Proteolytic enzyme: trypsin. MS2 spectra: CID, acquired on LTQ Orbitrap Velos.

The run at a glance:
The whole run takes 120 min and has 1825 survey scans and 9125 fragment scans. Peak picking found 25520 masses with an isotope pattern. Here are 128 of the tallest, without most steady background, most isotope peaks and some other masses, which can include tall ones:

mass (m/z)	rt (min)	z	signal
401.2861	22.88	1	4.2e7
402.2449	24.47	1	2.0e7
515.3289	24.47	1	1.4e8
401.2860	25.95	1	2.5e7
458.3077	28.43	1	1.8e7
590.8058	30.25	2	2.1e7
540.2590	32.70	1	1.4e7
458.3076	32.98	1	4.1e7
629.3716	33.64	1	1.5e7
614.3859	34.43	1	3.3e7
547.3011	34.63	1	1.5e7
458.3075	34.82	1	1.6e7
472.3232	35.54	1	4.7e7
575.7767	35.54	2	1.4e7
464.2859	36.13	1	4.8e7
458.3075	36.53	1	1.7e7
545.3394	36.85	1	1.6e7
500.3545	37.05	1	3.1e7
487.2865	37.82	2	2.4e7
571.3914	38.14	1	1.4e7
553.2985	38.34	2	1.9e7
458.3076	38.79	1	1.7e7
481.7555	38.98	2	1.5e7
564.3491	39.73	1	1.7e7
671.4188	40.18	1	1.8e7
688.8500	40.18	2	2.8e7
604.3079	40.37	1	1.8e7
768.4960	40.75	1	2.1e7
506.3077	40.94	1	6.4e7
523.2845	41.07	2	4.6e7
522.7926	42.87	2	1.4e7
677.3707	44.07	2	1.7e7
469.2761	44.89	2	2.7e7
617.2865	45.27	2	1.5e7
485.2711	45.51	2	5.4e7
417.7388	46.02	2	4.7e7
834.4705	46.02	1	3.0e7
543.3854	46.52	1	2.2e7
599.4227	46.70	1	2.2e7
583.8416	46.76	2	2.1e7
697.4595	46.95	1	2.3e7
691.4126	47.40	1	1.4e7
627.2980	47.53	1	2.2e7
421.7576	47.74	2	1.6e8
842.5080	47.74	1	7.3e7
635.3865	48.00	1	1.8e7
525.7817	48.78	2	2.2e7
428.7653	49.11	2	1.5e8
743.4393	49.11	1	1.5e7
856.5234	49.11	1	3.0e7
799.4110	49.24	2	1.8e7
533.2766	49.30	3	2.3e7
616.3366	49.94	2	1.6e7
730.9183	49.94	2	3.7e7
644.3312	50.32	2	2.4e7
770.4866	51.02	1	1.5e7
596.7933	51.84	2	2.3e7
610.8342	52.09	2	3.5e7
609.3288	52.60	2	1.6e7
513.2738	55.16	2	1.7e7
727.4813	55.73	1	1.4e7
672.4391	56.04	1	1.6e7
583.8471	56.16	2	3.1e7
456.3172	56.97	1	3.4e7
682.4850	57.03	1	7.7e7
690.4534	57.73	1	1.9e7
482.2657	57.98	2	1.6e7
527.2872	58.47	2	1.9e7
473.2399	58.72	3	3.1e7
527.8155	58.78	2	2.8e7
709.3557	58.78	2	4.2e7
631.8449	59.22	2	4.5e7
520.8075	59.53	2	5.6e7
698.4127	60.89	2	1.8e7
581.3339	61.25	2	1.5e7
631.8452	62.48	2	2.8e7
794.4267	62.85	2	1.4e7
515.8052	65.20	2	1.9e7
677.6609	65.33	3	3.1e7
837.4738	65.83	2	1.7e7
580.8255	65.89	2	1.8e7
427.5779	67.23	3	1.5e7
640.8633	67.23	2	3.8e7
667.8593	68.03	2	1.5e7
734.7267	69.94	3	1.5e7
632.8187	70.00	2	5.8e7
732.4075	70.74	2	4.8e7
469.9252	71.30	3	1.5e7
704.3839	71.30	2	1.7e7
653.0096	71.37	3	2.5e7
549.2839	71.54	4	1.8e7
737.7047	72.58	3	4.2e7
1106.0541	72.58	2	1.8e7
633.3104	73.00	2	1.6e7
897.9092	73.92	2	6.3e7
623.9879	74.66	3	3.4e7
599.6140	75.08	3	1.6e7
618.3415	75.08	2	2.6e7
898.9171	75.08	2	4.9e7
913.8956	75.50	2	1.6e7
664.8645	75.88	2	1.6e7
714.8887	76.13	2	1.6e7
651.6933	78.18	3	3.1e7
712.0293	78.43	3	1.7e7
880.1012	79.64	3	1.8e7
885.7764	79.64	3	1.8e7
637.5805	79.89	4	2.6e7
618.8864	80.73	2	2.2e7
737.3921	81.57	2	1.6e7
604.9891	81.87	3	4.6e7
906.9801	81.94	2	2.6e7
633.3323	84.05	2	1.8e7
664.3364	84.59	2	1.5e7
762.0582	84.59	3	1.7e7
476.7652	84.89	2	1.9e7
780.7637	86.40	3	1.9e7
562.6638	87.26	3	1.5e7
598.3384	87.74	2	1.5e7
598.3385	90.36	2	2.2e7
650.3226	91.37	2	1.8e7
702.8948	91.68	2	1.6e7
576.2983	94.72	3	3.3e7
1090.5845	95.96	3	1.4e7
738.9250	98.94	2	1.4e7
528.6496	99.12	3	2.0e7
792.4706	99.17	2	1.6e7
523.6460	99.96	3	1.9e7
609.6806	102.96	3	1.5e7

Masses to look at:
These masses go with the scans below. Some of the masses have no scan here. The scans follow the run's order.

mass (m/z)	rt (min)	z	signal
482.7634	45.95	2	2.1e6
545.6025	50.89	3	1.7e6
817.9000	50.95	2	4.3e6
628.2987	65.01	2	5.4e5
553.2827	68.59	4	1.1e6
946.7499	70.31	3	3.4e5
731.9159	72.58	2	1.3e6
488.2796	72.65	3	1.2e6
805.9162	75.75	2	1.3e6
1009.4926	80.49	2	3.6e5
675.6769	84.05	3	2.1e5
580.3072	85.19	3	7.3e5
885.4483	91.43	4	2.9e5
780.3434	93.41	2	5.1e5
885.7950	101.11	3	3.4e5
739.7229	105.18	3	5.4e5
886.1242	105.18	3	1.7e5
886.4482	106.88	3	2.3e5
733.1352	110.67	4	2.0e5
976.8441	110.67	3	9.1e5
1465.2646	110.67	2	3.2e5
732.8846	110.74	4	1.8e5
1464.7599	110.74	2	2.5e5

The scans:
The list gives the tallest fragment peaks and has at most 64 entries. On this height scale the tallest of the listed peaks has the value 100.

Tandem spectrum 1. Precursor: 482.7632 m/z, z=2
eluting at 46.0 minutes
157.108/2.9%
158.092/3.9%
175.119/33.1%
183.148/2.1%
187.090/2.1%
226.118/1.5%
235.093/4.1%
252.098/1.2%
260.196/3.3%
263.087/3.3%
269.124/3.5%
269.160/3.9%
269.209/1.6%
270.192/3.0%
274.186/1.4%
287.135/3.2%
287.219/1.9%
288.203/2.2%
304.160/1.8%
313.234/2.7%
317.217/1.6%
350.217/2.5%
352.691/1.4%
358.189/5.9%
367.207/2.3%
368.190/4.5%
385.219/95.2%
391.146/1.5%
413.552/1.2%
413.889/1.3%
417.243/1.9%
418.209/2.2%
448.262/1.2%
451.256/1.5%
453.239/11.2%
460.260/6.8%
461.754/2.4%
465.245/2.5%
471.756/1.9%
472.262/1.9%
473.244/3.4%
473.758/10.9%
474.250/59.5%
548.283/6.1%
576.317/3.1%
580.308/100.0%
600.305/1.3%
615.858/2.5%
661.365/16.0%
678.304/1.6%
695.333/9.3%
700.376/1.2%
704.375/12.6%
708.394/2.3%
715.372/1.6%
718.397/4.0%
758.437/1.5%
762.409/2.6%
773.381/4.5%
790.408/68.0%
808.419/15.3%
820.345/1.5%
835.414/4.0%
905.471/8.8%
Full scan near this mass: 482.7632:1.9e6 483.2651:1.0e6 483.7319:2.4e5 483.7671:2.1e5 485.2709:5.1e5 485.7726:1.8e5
Peak labels:
  175.119 y1
  304.160 y2
  417.243 y3
  580.308 y4
  695.333 y5
  808.419 y6
  270.192 b2
  385.219 b3
  548.283 b4
  661.365 b5
  790.408 b6
  157.108 y1-18
  158.092 y1-17
  287.135 y2-17
  678.304 y5-17
  367.207 b3-18
  368.190 b3-17
  773.381 b6-17
  762.409 a6
  473.758 precursor-18^2
  474.250 precursor-17^2
Top candidate: RIDYLER
Confidence in the match: 99%
Runners-up: none in contention

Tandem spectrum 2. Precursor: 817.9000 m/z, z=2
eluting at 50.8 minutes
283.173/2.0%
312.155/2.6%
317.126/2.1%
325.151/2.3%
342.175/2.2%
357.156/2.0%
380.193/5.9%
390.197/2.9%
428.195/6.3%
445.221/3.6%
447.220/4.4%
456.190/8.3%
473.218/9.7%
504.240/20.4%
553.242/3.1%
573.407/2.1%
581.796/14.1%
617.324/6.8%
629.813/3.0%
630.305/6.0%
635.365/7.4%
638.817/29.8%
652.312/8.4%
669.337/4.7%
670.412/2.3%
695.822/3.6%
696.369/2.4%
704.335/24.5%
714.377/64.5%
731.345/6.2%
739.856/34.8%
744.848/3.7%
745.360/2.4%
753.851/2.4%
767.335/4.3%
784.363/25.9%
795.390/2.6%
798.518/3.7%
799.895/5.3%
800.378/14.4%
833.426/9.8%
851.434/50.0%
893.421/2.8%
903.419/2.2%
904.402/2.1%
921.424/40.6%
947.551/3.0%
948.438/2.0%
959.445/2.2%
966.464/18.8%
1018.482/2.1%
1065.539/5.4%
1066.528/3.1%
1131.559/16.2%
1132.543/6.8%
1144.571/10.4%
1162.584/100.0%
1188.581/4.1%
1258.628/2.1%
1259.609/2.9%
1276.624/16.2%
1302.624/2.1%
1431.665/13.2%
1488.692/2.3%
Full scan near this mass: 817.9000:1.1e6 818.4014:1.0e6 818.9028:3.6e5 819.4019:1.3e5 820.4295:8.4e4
Peak labels:
  390.197 y4
  447.220 y5
  504.240 y6
  617.324 y7
  714.377 y8
  851.434 y9
  966.464 y10
  1065.539 y11
  1162.584 y12
  581.796 y12^2
  1276.624 y13
  638.817 y13^2
  704.335 y14^2
  739.856 y15^2
  473.218 b5
  669.337 b7
  784.363 b8
  921.424 b9
  1018.482 b10
  1131.559 b11
  1188.581 b12
  1302.624 b14
  1431.665 b15
  1488.692 b16
  744.848 b16^2
  696.369 y8-18
  833.426 y9-18
  1144.571 y12-18
  1259.609 y13-17
  629.813 y13-18^2
  630.305 y13-17^2
  695.822 y14-17^2
  731.345 y15-17^2
  456.190 b5-17
  553.242 b6-17
  652.312 b7-17
  767.335 b8-17
  903.419 b9-18
  904.402 b9-17
  445.221 a5
  312.155 PVD internal
  317.126 AMN internal
Top candidate: GVAMNPVDHPLGGGEGK
Confidence in the match: 99%
Runners-up: none in contention

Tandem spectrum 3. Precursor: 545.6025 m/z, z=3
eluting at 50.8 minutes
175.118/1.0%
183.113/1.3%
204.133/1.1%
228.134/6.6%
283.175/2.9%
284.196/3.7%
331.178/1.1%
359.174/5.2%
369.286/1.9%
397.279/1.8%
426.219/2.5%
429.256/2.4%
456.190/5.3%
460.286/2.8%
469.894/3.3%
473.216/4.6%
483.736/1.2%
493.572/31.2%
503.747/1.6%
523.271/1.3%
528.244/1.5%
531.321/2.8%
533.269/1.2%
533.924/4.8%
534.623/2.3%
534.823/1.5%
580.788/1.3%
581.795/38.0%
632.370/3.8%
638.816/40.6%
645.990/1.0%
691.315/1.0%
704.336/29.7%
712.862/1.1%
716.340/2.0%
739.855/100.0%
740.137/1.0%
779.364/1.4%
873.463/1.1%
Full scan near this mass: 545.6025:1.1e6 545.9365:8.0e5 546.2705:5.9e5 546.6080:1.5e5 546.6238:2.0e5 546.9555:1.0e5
The same neutral mass as scan 2, at another charge and at about the same time. Recurring here: scan 2's b5, y12^2, y13^2, y14^2 and y15^2.
Peak labels:
  204.133 y2
  426.219 y9^2
  483.736 y10^2
  533.269 y11^2
  581.795 y12^2
  638.816 y13^2
  704.336 y14^2
  469.894 y14^3
  739.855 y15^2
  493.572 y15^3
  228.134 b3
  359.174 b4
  473.216 b5
  716.340 b15^2
  456.190 b5-17
  331.178 a4
Top candidate: GVAMNPVDHPLGGGEGK
Confidence in the match: 99%
Runners-up: none in contention

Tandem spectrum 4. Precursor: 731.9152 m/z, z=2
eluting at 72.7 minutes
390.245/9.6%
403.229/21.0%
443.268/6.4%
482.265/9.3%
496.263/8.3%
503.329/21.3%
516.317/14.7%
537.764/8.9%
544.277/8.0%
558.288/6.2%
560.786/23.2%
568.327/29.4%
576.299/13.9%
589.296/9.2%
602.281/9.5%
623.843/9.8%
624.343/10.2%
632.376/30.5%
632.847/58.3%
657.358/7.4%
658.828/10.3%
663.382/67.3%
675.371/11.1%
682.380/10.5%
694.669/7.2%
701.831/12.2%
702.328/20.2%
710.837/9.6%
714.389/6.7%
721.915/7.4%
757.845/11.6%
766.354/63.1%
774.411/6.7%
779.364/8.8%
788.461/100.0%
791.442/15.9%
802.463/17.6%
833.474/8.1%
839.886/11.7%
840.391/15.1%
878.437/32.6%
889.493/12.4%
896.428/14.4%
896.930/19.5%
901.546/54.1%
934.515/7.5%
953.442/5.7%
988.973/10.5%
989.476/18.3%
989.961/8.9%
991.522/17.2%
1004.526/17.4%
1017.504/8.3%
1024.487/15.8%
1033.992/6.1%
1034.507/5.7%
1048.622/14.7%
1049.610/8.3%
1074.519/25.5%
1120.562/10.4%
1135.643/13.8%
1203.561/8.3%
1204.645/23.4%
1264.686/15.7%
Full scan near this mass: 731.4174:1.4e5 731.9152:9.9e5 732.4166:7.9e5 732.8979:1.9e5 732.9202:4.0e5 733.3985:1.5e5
Peak labels:
  390.245 y3
  503.329 y4
  632.376 y5
  788.461 y7
  901.546 y8
  1048.622 y9
  1135.643 y10
  568.327 y10^2
  1264.686 y11
  632.847 y11^2
  682.380 y12^2
  675.371 b6
  623.843 y11-18^2
  544.277 b5-18
  657.358 b6-18
  624.343 y11-18^2 iso1
Top candidate: VVESFLGVELSKR
Confidence in the match: 99%
Runners-up: none in contention

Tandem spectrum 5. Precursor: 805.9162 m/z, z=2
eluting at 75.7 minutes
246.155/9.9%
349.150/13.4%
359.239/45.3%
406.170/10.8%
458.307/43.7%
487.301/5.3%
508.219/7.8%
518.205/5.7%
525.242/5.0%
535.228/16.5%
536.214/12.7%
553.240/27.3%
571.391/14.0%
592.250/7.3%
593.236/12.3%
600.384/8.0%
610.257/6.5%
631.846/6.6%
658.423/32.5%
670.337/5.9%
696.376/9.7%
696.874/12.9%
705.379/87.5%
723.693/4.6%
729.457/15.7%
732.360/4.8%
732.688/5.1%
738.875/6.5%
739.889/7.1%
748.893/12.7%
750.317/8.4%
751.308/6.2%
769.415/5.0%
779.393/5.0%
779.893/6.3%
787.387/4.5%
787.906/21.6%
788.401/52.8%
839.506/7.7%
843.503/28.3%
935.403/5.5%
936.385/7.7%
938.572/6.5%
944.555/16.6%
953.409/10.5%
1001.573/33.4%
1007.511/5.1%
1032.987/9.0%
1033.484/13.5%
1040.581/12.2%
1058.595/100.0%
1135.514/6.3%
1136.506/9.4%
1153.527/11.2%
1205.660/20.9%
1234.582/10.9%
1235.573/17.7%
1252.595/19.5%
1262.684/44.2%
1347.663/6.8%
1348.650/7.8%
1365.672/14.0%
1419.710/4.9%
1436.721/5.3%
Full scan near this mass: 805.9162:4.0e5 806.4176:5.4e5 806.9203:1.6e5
Peak labels:
  246.155 y2
  359.239 y3
  458.307 y4
  571.391 y5
  658.423 y6
  729.457 y7
  843.503 y8
  944.555 y9
  1001.573 y10
  1058.595 y11
  1205.660 y12
  1262.684 y13
  631.846 y13^2
  705.379 y14^2
  748.893 y15^2
  349.150 b3
  406.170 b4
  553.240 b5
  610.257 b6
  953.409 b10
  1153.527 b12
  1252.595 b13
  1365.672 b14
  1436.721 b15
  1040.581 y11-18
  696.376 y14-18^2
  739.889 y15-18^2
  535.228 b5-18
  536.214 b5-17
  592.250 b6-18
  593.236 b6-17
  750.317 b8-18
  751.308 b8-17
  935.403 b10-18
  936.385 b10-17
  1135.514 b12-18
  1136.506 b12-17
  1234.582 b13-18
  1235.573 b13-17
  1347.663 b14-18
  1348.650 b14-17
  525.242 a5
  696.874 y14-18^2 iso1
Top candidate: NSFGFGGTNASLVIAR
Confidence in the match: 99%
Runners-up: none in contention

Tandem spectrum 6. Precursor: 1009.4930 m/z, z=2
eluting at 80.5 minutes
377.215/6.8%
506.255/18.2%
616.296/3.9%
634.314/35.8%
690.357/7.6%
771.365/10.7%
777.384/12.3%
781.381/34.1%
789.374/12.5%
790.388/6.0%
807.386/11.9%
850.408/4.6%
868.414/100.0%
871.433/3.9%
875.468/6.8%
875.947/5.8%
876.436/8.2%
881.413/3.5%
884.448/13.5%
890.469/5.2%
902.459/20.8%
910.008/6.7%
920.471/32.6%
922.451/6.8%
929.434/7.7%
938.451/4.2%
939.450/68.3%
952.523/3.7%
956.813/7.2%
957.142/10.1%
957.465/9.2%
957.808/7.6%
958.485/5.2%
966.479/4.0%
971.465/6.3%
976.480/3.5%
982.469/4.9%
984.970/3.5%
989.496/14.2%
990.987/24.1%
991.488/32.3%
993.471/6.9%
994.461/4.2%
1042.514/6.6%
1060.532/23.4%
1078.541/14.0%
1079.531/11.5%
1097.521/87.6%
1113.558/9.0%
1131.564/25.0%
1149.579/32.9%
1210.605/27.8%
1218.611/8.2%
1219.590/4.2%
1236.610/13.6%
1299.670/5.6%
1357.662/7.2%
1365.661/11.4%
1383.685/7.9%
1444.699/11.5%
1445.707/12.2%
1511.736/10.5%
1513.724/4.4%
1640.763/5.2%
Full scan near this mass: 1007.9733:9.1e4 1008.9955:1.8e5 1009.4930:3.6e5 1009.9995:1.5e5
Peak labels:
  377.215 y3
  506.255 y4
  634.314 y5
  781.381 y6
  868.414 y7
  939.450 y8
  1097.521 y10
  1210.605 y11
  1357.662 y12
  1444.699 y13
  881.413 y16^2
  807.386 b8
  920.471 b9
  1078.541 b11
  1149.579 b12
  1236.610 b13
  1383.685 b14
  1511.736 b15
  850.408 y7-18
  789.374 b8-18
  902.459 b9-18
  989.496 b10-18
  1060.532 b11-18
  1131.564 b12-18
  1365.661 b14-18
  1445.707 y13 iso1
Top candidate: AALSTESFISAASFQETTR picked at isotope +1
Confidence in the match: 99%
Runners-up: none in contention

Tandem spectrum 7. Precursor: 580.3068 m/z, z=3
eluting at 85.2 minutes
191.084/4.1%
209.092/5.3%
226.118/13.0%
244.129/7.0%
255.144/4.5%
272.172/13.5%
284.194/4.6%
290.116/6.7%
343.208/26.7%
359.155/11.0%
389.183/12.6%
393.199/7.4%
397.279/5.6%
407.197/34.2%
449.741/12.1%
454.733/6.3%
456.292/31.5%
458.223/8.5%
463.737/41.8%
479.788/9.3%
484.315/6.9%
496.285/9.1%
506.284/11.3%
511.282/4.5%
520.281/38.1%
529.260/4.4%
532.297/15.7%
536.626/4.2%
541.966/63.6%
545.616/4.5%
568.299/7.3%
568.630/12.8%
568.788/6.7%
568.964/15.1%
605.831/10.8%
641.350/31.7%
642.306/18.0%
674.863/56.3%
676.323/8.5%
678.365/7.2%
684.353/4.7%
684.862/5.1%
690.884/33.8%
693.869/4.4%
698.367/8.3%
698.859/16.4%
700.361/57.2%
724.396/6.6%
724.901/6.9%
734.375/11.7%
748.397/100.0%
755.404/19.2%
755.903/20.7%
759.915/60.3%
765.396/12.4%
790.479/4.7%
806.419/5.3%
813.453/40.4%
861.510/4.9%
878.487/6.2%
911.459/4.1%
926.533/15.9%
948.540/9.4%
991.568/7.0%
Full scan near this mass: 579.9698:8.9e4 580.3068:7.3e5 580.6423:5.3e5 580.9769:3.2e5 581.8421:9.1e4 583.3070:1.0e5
Peak labels:
  272.172 y2
  343.208 y3
  456.292 y4
  700.361 y6
  926.533 y8
  532.297 y9^2
  605.831 y10^2
  641.350 y11^2
  690.884 y12^2
  748.397 y13^2
  541.966 y14^3
  244.129 b2
  359.155 b3
  458.223 b4
  529.260 b5
  676.323 b6
  407.197 b7^2
  463.737 b8^2
  520.281 b9^2
  698.859 b12^2
  734.375 b13^2
  255.144 y2-17
  226.118 b2-18
  454.733 b8-18^2
  568.788 b10-18^2
Top candidate: DKDVAFHLLDEIAPR
Confidence in the match: 99%
Runners-up: none in contention

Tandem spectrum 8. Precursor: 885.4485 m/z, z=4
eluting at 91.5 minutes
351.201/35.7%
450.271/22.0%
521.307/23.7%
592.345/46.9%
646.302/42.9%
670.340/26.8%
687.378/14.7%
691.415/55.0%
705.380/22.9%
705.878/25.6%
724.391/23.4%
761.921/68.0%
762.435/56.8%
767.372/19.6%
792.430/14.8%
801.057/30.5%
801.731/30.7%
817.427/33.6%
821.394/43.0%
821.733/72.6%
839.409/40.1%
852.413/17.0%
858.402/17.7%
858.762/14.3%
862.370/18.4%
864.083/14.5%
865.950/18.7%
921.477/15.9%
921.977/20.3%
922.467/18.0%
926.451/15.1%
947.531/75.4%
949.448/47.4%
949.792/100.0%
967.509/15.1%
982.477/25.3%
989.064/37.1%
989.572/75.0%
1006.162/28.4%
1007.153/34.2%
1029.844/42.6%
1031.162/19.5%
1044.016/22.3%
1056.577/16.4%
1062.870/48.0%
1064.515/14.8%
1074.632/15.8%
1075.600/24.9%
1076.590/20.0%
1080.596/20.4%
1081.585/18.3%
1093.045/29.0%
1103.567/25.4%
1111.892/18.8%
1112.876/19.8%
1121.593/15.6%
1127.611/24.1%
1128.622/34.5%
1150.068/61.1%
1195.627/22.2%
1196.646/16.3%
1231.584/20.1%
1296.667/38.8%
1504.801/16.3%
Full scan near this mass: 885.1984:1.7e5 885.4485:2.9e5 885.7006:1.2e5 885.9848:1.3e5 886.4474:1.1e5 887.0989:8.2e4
Peak labels:
  351.201 y3
  450.271 y4
  521.307 y5
  592.345 y6
  691.415 y7
  947.531 y10
  1075.600 y11
  839.409 b8
  921.477 b17^2
  1093.045 b20^2
  1150.068 b21^2
  1231.584 b22^2
  821.394 b22^3
  864.083 b23^3
  949.448 b26^3
  982.477 b27^3
  1006.162 b28^3
  1029.844 b29^3
  1062.870 b30^3
  1111.892 b31^3
  821.733 b22^3 iso1
  921.977 b17^2 iso1
Top candidate: AYYALAEGDHKEPVLAIDEVNYQGQAVAAVFGK picked at isotope +2
Confidence in the match: 90%
Runners-up: none in contention

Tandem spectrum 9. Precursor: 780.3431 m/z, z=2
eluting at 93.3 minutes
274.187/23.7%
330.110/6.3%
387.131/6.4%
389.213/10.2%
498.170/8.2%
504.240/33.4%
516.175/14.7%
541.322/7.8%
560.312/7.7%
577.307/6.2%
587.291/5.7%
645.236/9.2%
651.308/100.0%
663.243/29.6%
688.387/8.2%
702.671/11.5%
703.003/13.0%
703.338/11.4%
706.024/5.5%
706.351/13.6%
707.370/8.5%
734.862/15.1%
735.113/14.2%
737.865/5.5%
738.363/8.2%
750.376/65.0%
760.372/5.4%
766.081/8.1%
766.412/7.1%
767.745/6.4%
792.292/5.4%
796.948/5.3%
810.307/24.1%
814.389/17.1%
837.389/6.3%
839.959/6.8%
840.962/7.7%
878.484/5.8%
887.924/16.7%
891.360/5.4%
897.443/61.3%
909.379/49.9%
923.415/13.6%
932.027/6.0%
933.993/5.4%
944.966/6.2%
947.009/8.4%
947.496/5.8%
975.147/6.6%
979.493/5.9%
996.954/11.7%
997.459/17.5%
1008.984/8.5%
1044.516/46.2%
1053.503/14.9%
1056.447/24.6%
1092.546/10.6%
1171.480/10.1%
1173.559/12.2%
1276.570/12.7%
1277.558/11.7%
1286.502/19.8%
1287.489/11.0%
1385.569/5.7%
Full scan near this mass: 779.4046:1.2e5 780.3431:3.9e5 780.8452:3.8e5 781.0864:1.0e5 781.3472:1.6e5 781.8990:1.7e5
Peak labels:
  274.187 y2
  389.213 y3
  504.240 y4
  651.308 y5
  750.376 y6
  897.443 y7
  1044.516 y8
  1173.559 y9
  1276.570 y10
  387.131 b4
  516.175 b5
  663.243 b6
  810.307 b7
  909.379 b8
  1056.447 b9
  1171.480 b10
  1286.502 b11
  1385.569 b12
  645.236 b6-18
  330.110 PEC internal
Top candidate: GPECEFFVFDDVR
Confidence in the match: 98%
Runners-up: none in contention

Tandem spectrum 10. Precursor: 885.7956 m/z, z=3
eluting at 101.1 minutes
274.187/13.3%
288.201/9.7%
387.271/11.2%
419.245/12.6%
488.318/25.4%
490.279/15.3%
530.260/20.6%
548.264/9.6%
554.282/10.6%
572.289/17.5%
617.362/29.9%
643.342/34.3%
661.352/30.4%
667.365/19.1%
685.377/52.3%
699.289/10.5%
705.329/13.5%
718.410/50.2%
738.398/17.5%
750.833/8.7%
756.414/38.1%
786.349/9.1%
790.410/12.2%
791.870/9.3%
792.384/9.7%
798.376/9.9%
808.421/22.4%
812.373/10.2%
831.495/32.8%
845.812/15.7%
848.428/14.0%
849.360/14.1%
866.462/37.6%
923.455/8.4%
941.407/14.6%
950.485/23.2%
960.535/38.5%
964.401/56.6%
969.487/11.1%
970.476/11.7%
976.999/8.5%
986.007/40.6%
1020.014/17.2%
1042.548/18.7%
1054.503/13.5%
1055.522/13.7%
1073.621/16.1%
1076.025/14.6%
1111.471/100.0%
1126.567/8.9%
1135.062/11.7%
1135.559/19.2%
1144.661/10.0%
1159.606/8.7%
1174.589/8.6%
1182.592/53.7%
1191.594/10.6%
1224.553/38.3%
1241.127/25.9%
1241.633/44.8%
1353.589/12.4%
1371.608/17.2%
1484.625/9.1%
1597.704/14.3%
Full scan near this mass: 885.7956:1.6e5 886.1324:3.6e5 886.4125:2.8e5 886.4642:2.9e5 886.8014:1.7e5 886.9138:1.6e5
Peak labels:
  274.187 y2
  387.271 y3
  488.318 y4
  617.362 y5
  718.410 y6
  831.495 y7
  960.535 y8
  1073.621 y9
  1144.661 y10
  950.485 y17^2
  986.007 y18^2
  1042.548 y19^2
  572.289 b5
  685.377 b6
  756.414 b7
  976.999 y18-18^2
  554.282 b5-18
  667.365 b6-18
  738.398 b7-18
  866.462 b8-18
Top candidate: TEDLLIAQPDTGEQALEITETLVR
Confidence in the match: 99%
Runners-up: none in contention

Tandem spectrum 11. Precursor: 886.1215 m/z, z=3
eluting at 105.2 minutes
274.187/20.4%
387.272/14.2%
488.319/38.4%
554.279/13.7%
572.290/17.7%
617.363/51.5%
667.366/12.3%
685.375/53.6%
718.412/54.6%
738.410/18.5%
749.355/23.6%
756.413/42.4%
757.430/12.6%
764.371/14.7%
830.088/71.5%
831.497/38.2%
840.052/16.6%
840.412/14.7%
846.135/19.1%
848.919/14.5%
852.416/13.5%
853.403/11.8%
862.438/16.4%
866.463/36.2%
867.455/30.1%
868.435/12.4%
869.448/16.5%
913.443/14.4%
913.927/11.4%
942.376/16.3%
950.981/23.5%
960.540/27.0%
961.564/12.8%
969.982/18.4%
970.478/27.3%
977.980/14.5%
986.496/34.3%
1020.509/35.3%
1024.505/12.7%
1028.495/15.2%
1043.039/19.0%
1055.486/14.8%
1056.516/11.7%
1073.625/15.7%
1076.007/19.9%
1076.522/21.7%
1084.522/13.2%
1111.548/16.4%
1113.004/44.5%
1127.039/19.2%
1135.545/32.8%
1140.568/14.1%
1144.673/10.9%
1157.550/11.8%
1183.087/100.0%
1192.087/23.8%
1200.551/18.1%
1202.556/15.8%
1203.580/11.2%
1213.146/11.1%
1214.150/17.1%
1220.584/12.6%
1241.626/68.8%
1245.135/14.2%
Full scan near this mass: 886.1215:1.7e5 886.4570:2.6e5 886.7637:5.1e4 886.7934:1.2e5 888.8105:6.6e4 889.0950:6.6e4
Compared with scan 10, the neutral mass is about 0.98 Da heavier. Recurring here: that scan's y3, y4, y5, y6, y7, y8, y9 and y10. Shifted by that mass, divided by the ion's charge: that scan's y17^2 to 950.981, y18^2 to 986.496, y19^2 to 1043.039.
Peak labels:
  274.187 y2
  387.272 y3
  488.319 y4
  617.363 y5
  718.412 y6
  831.497 y7
  960.540 y8
  1073.625 y9
  1144.673 y10
  950.981 y17^2
  986.496 y18^2
  1043.039 y19^2
  572.290 b5
  685.375 b6
  756.413 b7
  977.980 y18-17^2
  554.279 b5-18
  667.366 b6-18
  738.410 b7-18
  866.463 b8-18
  867.455 b8-17
Top candidate: TEDLLIAQPDTGEQ(deam)ALEITETLVR
Confidence in the match: 70%
Runners-up: TEDLLIAQ(deam)PDTGEQALEITETLVR (confidence 25%)

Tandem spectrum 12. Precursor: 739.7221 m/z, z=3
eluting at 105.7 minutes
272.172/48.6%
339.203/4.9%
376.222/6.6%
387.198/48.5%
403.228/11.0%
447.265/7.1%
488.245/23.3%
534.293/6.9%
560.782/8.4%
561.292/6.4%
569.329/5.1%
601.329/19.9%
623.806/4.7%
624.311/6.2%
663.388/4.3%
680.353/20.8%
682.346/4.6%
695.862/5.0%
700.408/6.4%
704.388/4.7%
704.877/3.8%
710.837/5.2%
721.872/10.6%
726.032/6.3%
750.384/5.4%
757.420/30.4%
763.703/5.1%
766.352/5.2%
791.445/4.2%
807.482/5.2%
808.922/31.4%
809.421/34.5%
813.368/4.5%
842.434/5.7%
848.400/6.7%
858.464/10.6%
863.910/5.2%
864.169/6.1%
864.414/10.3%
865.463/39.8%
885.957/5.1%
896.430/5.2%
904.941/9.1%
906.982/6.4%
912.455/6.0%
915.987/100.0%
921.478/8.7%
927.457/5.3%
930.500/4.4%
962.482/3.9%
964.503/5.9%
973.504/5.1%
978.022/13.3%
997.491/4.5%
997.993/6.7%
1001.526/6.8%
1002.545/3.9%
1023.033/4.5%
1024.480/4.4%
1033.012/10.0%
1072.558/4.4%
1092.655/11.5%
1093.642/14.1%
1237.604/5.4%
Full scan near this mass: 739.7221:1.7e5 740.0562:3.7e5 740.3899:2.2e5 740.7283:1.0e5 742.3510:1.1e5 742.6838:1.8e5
Peak labels:
  272.172 y2
  387.198 y3
  488.245 y4
  601.329 y5
  700.408 y6
  757.420 y7
  858.464 y8
  842.434 y17^2
  885.957 y18^2
  921.478 y19^2
  978.022 y20^2
  376.222 b3
  447.265 b4
  534.293 b5
  930.500 b9
  1001.526 b10
  1072.558 b11
  912.455 y19-18^2
Top candidate: VYLASPEVAAACAITGVITDPR
Confidence in the match: 99%
Runners-up: none in contention

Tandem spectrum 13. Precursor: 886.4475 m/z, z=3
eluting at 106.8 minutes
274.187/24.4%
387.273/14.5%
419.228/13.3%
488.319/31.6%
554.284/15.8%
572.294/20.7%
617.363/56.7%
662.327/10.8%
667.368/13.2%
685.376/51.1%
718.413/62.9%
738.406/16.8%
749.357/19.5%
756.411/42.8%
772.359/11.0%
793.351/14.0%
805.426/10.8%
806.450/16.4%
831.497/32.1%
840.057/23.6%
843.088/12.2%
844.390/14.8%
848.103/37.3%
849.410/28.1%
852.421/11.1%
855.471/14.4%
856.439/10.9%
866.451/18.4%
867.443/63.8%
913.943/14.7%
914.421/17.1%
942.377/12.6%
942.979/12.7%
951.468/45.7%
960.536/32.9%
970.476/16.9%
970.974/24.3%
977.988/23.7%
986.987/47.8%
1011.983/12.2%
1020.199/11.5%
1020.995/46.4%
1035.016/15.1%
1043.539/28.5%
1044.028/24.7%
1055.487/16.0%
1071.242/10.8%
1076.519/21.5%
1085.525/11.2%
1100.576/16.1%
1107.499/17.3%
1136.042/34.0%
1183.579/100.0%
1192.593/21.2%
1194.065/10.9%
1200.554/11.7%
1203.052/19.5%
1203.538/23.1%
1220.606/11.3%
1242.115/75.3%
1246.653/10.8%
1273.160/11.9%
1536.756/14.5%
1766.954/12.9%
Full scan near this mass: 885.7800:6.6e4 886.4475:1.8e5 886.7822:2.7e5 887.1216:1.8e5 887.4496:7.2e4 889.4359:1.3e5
Against scan 10, this peptide measures about 1.96 Da heavier. Recurring here: scan 10's b7, y2, y3, y4, y5, y6, y7 and y8. Moved by the same mass, divided by the ion's charge: that scan's y17^2 to 951.468, y18^2 to 986.987, y19^2 to 1043.539.
Peak labels:
  274.187 y2
  387.273 y3
  488.319 y4
  617.363 y5
  718.413 y6
  831.497 y7
  960.536 y8
  951.468 y17^2
  986.987 y18^2
  1043.539 y19^2
  572.294 b5
  685.376 b6
  756.411 b7
  977.988 y18-18^2
  1035.016 y19-17^2
  554.284 b5-18
  667.368 b6-18
  738.406 b7-18
  867.443 b8-18
Top candidate: TEDLLIAQ(deam)PDTGEQ(deam)ALEITETLVR
Confidence in the match: 75%
Runners-up: none of these (confidence 25%)

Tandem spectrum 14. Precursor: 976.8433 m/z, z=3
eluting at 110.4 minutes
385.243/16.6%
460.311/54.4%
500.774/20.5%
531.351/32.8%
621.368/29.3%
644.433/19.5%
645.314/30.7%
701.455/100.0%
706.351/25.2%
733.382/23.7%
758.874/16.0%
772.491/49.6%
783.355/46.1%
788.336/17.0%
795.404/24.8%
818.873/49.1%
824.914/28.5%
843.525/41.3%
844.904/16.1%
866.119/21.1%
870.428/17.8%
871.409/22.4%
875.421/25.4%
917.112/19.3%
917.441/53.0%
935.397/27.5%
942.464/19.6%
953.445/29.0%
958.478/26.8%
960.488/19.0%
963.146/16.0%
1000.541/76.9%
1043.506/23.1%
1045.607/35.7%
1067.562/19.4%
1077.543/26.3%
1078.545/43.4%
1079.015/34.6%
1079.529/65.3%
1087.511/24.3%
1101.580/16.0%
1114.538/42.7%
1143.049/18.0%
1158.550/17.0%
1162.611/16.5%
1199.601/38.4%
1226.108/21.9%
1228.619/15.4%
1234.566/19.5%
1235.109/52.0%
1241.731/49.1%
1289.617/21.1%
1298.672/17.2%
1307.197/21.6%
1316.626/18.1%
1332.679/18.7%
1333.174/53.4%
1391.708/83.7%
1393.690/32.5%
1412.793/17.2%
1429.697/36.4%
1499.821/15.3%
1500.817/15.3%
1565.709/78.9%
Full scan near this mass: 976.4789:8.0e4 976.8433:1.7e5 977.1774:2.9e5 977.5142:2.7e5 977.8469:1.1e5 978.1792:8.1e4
Peak labels:
  460.311 y4
  531.351 y5
  644.433 y6
  701.455 y7
  772.491 y8
  843.525 y9
  1045.607 y11
  1241.731 y13
  621.368 y13^2
  1412.793 y15
  1499.821 y16
  1067.562 y22^2
  795.404 b8
  958.478 b9
  1087.511 b10
  1158.550 b11
  1316.626 b13
  1429.697 b14
  1298.672 y27-17^2
  385.243 ATLV internal
  1500.817 y16 iso1
Top candidate: MIAPEGPVYQ(deam)AGTLSGNPVAMAAGLATLVK
Confidence in the match: 98%
Runners-up: none in contention

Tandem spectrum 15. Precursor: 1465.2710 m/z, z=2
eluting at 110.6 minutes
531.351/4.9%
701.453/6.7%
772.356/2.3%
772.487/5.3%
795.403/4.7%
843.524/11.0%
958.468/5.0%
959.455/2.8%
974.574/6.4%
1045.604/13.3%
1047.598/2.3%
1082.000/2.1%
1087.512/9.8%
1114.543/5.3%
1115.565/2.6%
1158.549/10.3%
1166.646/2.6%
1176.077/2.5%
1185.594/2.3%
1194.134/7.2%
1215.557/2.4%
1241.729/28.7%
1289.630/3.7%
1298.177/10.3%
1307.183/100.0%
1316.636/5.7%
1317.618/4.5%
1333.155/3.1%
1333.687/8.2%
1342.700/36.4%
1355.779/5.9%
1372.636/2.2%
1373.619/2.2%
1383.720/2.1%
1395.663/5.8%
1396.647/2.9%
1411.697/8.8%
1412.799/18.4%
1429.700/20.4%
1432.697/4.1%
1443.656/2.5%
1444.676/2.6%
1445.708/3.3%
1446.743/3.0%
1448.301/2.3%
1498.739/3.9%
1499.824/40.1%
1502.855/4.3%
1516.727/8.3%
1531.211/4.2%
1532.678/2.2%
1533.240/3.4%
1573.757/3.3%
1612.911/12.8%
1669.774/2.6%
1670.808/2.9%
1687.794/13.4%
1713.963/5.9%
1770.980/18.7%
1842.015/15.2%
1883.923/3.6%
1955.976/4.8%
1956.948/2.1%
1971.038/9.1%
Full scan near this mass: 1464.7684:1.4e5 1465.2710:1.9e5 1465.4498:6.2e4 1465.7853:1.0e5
Peak labels:
  531.351 y5
  701.453 y7
  772.487 y8
  843.524 y9
  974.574 y10
  1045.604 y11
  1241.729 y13
  1355.779 y14
  1412.799 y15
  1499.824 y16
  1612.911 y17
  1713.963 y18
  1770.980 y19
  1842.015 y20
  1971.038 y21
  1194.134 y25^2
  1307.183 y27^2
  1342.700 y28^2
  795.403 b8
  958.468 b9
  1087.512 b10
  1158.549 b11
  1215.557 b12
  1429.700 b14
  1516.727 b15
  1573.757 b16
  1687.794 b17
  1883.923 b19
  1298.177 y27-18^2
  1333.687 y28-18^2
  1411.697 b14-18
  1498.739 b15-18
  1669.774 b17-18
Top candidate: MIAPEGPVYQ(deam)AGTLSGNPVAMAAGLATLVK picked at isotope +1
Confidence in the match: 90%
Runners-up: none in contention

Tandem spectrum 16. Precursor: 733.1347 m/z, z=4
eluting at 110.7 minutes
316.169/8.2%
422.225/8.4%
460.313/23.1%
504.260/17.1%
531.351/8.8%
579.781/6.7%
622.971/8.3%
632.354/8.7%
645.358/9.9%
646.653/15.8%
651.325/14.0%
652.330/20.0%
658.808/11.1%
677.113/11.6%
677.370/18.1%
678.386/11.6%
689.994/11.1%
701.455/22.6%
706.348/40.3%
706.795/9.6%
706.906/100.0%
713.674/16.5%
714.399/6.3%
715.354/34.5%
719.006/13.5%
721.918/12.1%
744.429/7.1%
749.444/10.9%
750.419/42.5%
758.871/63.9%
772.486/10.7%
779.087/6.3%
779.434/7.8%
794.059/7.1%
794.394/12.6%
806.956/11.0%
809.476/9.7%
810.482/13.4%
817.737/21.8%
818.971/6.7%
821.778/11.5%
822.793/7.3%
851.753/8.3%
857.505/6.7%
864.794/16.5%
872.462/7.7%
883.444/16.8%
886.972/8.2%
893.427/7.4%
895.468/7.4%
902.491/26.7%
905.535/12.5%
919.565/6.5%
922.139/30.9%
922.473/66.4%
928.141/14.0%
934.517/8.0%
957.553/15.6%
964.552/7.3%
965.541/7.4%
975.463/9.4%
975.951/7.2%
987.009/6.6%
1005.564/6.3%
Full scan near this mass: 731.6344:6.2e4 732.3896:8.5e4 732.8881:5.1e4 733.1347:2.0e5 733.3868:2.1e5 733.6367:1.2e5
Peak labels:
  460.313 y4
  531.351 y5
  701.455 y7
  772.486 y8
  678.386 y14^2
  706.906 y15^2
  750.419 y16^2
  806.956 y17^2
  316.169 b3
  957.553 y10-17
Top candidate: MIAPEGPVYQ(deam)AGTLSGNPVAMAAGLATLVK picked at isotope +1
Confidence in the match: 90%
Runners-up: none in contention

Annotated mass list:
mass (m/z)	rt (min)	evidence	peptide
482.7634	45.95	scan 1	RIDYLER
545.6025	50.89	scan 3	GVAMNPVDHPLGGGEGK
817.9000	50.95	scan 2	GVAMNPVDHPLGGGEGK
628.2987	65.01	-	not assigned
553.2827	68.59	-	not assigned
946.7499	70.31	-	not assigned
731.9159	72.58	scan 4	VVESFLGVELSKR
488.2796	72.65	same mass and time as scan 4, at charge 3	VVESFLGVELSKR
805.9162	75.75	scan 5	NSFGFGGTNASLVIAR
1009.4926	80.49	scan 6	AALSTESFISAASFQETTR picked at isotope +1
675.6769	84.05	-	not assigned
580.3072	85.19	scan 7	DKDVAFHLLDEIAPR
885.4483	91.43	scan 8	AYYALAEGDHKEPVLAIDEVNYQGQAVAAVFGK picked at isotope +2
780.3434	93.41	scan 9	GPECEFFVFDDVR
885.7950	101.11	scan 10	TEDLLIAQPDTGEQALEITETLVR
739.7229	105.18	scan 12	VYLASPEVAAACAITGVITDPR
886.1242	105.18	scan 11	TEDLLIAQPDTGEQ(deam)ALEITETLVR (site uncertain)
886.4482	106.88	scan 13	TEDLLIAQ(deam)PDTGEQ(deam)ALEITETLVR (uncertain)
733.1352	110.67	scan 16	MIAPEGPVYQ(deam)AGTLSGNPVAMAAGLATLVK picked at isotope +1
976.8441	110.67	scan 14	MIAPEGPVYQ(deam)AGTLSGNPVAMAAGLATLVK
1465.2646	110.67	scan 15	MIAPEGPVYQ(deam)AGTLSGNPVAMAAGLATLVK picked at isotope +1
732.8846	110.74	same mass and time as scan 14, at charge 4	MIAPEGPVYQ(deam)AGTLSGNPVAMAAGLATLVK
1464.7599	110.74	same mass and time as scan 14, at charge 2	MIAPEGPVYQ(deam)AGTLSGNPVAMAAGLATLVK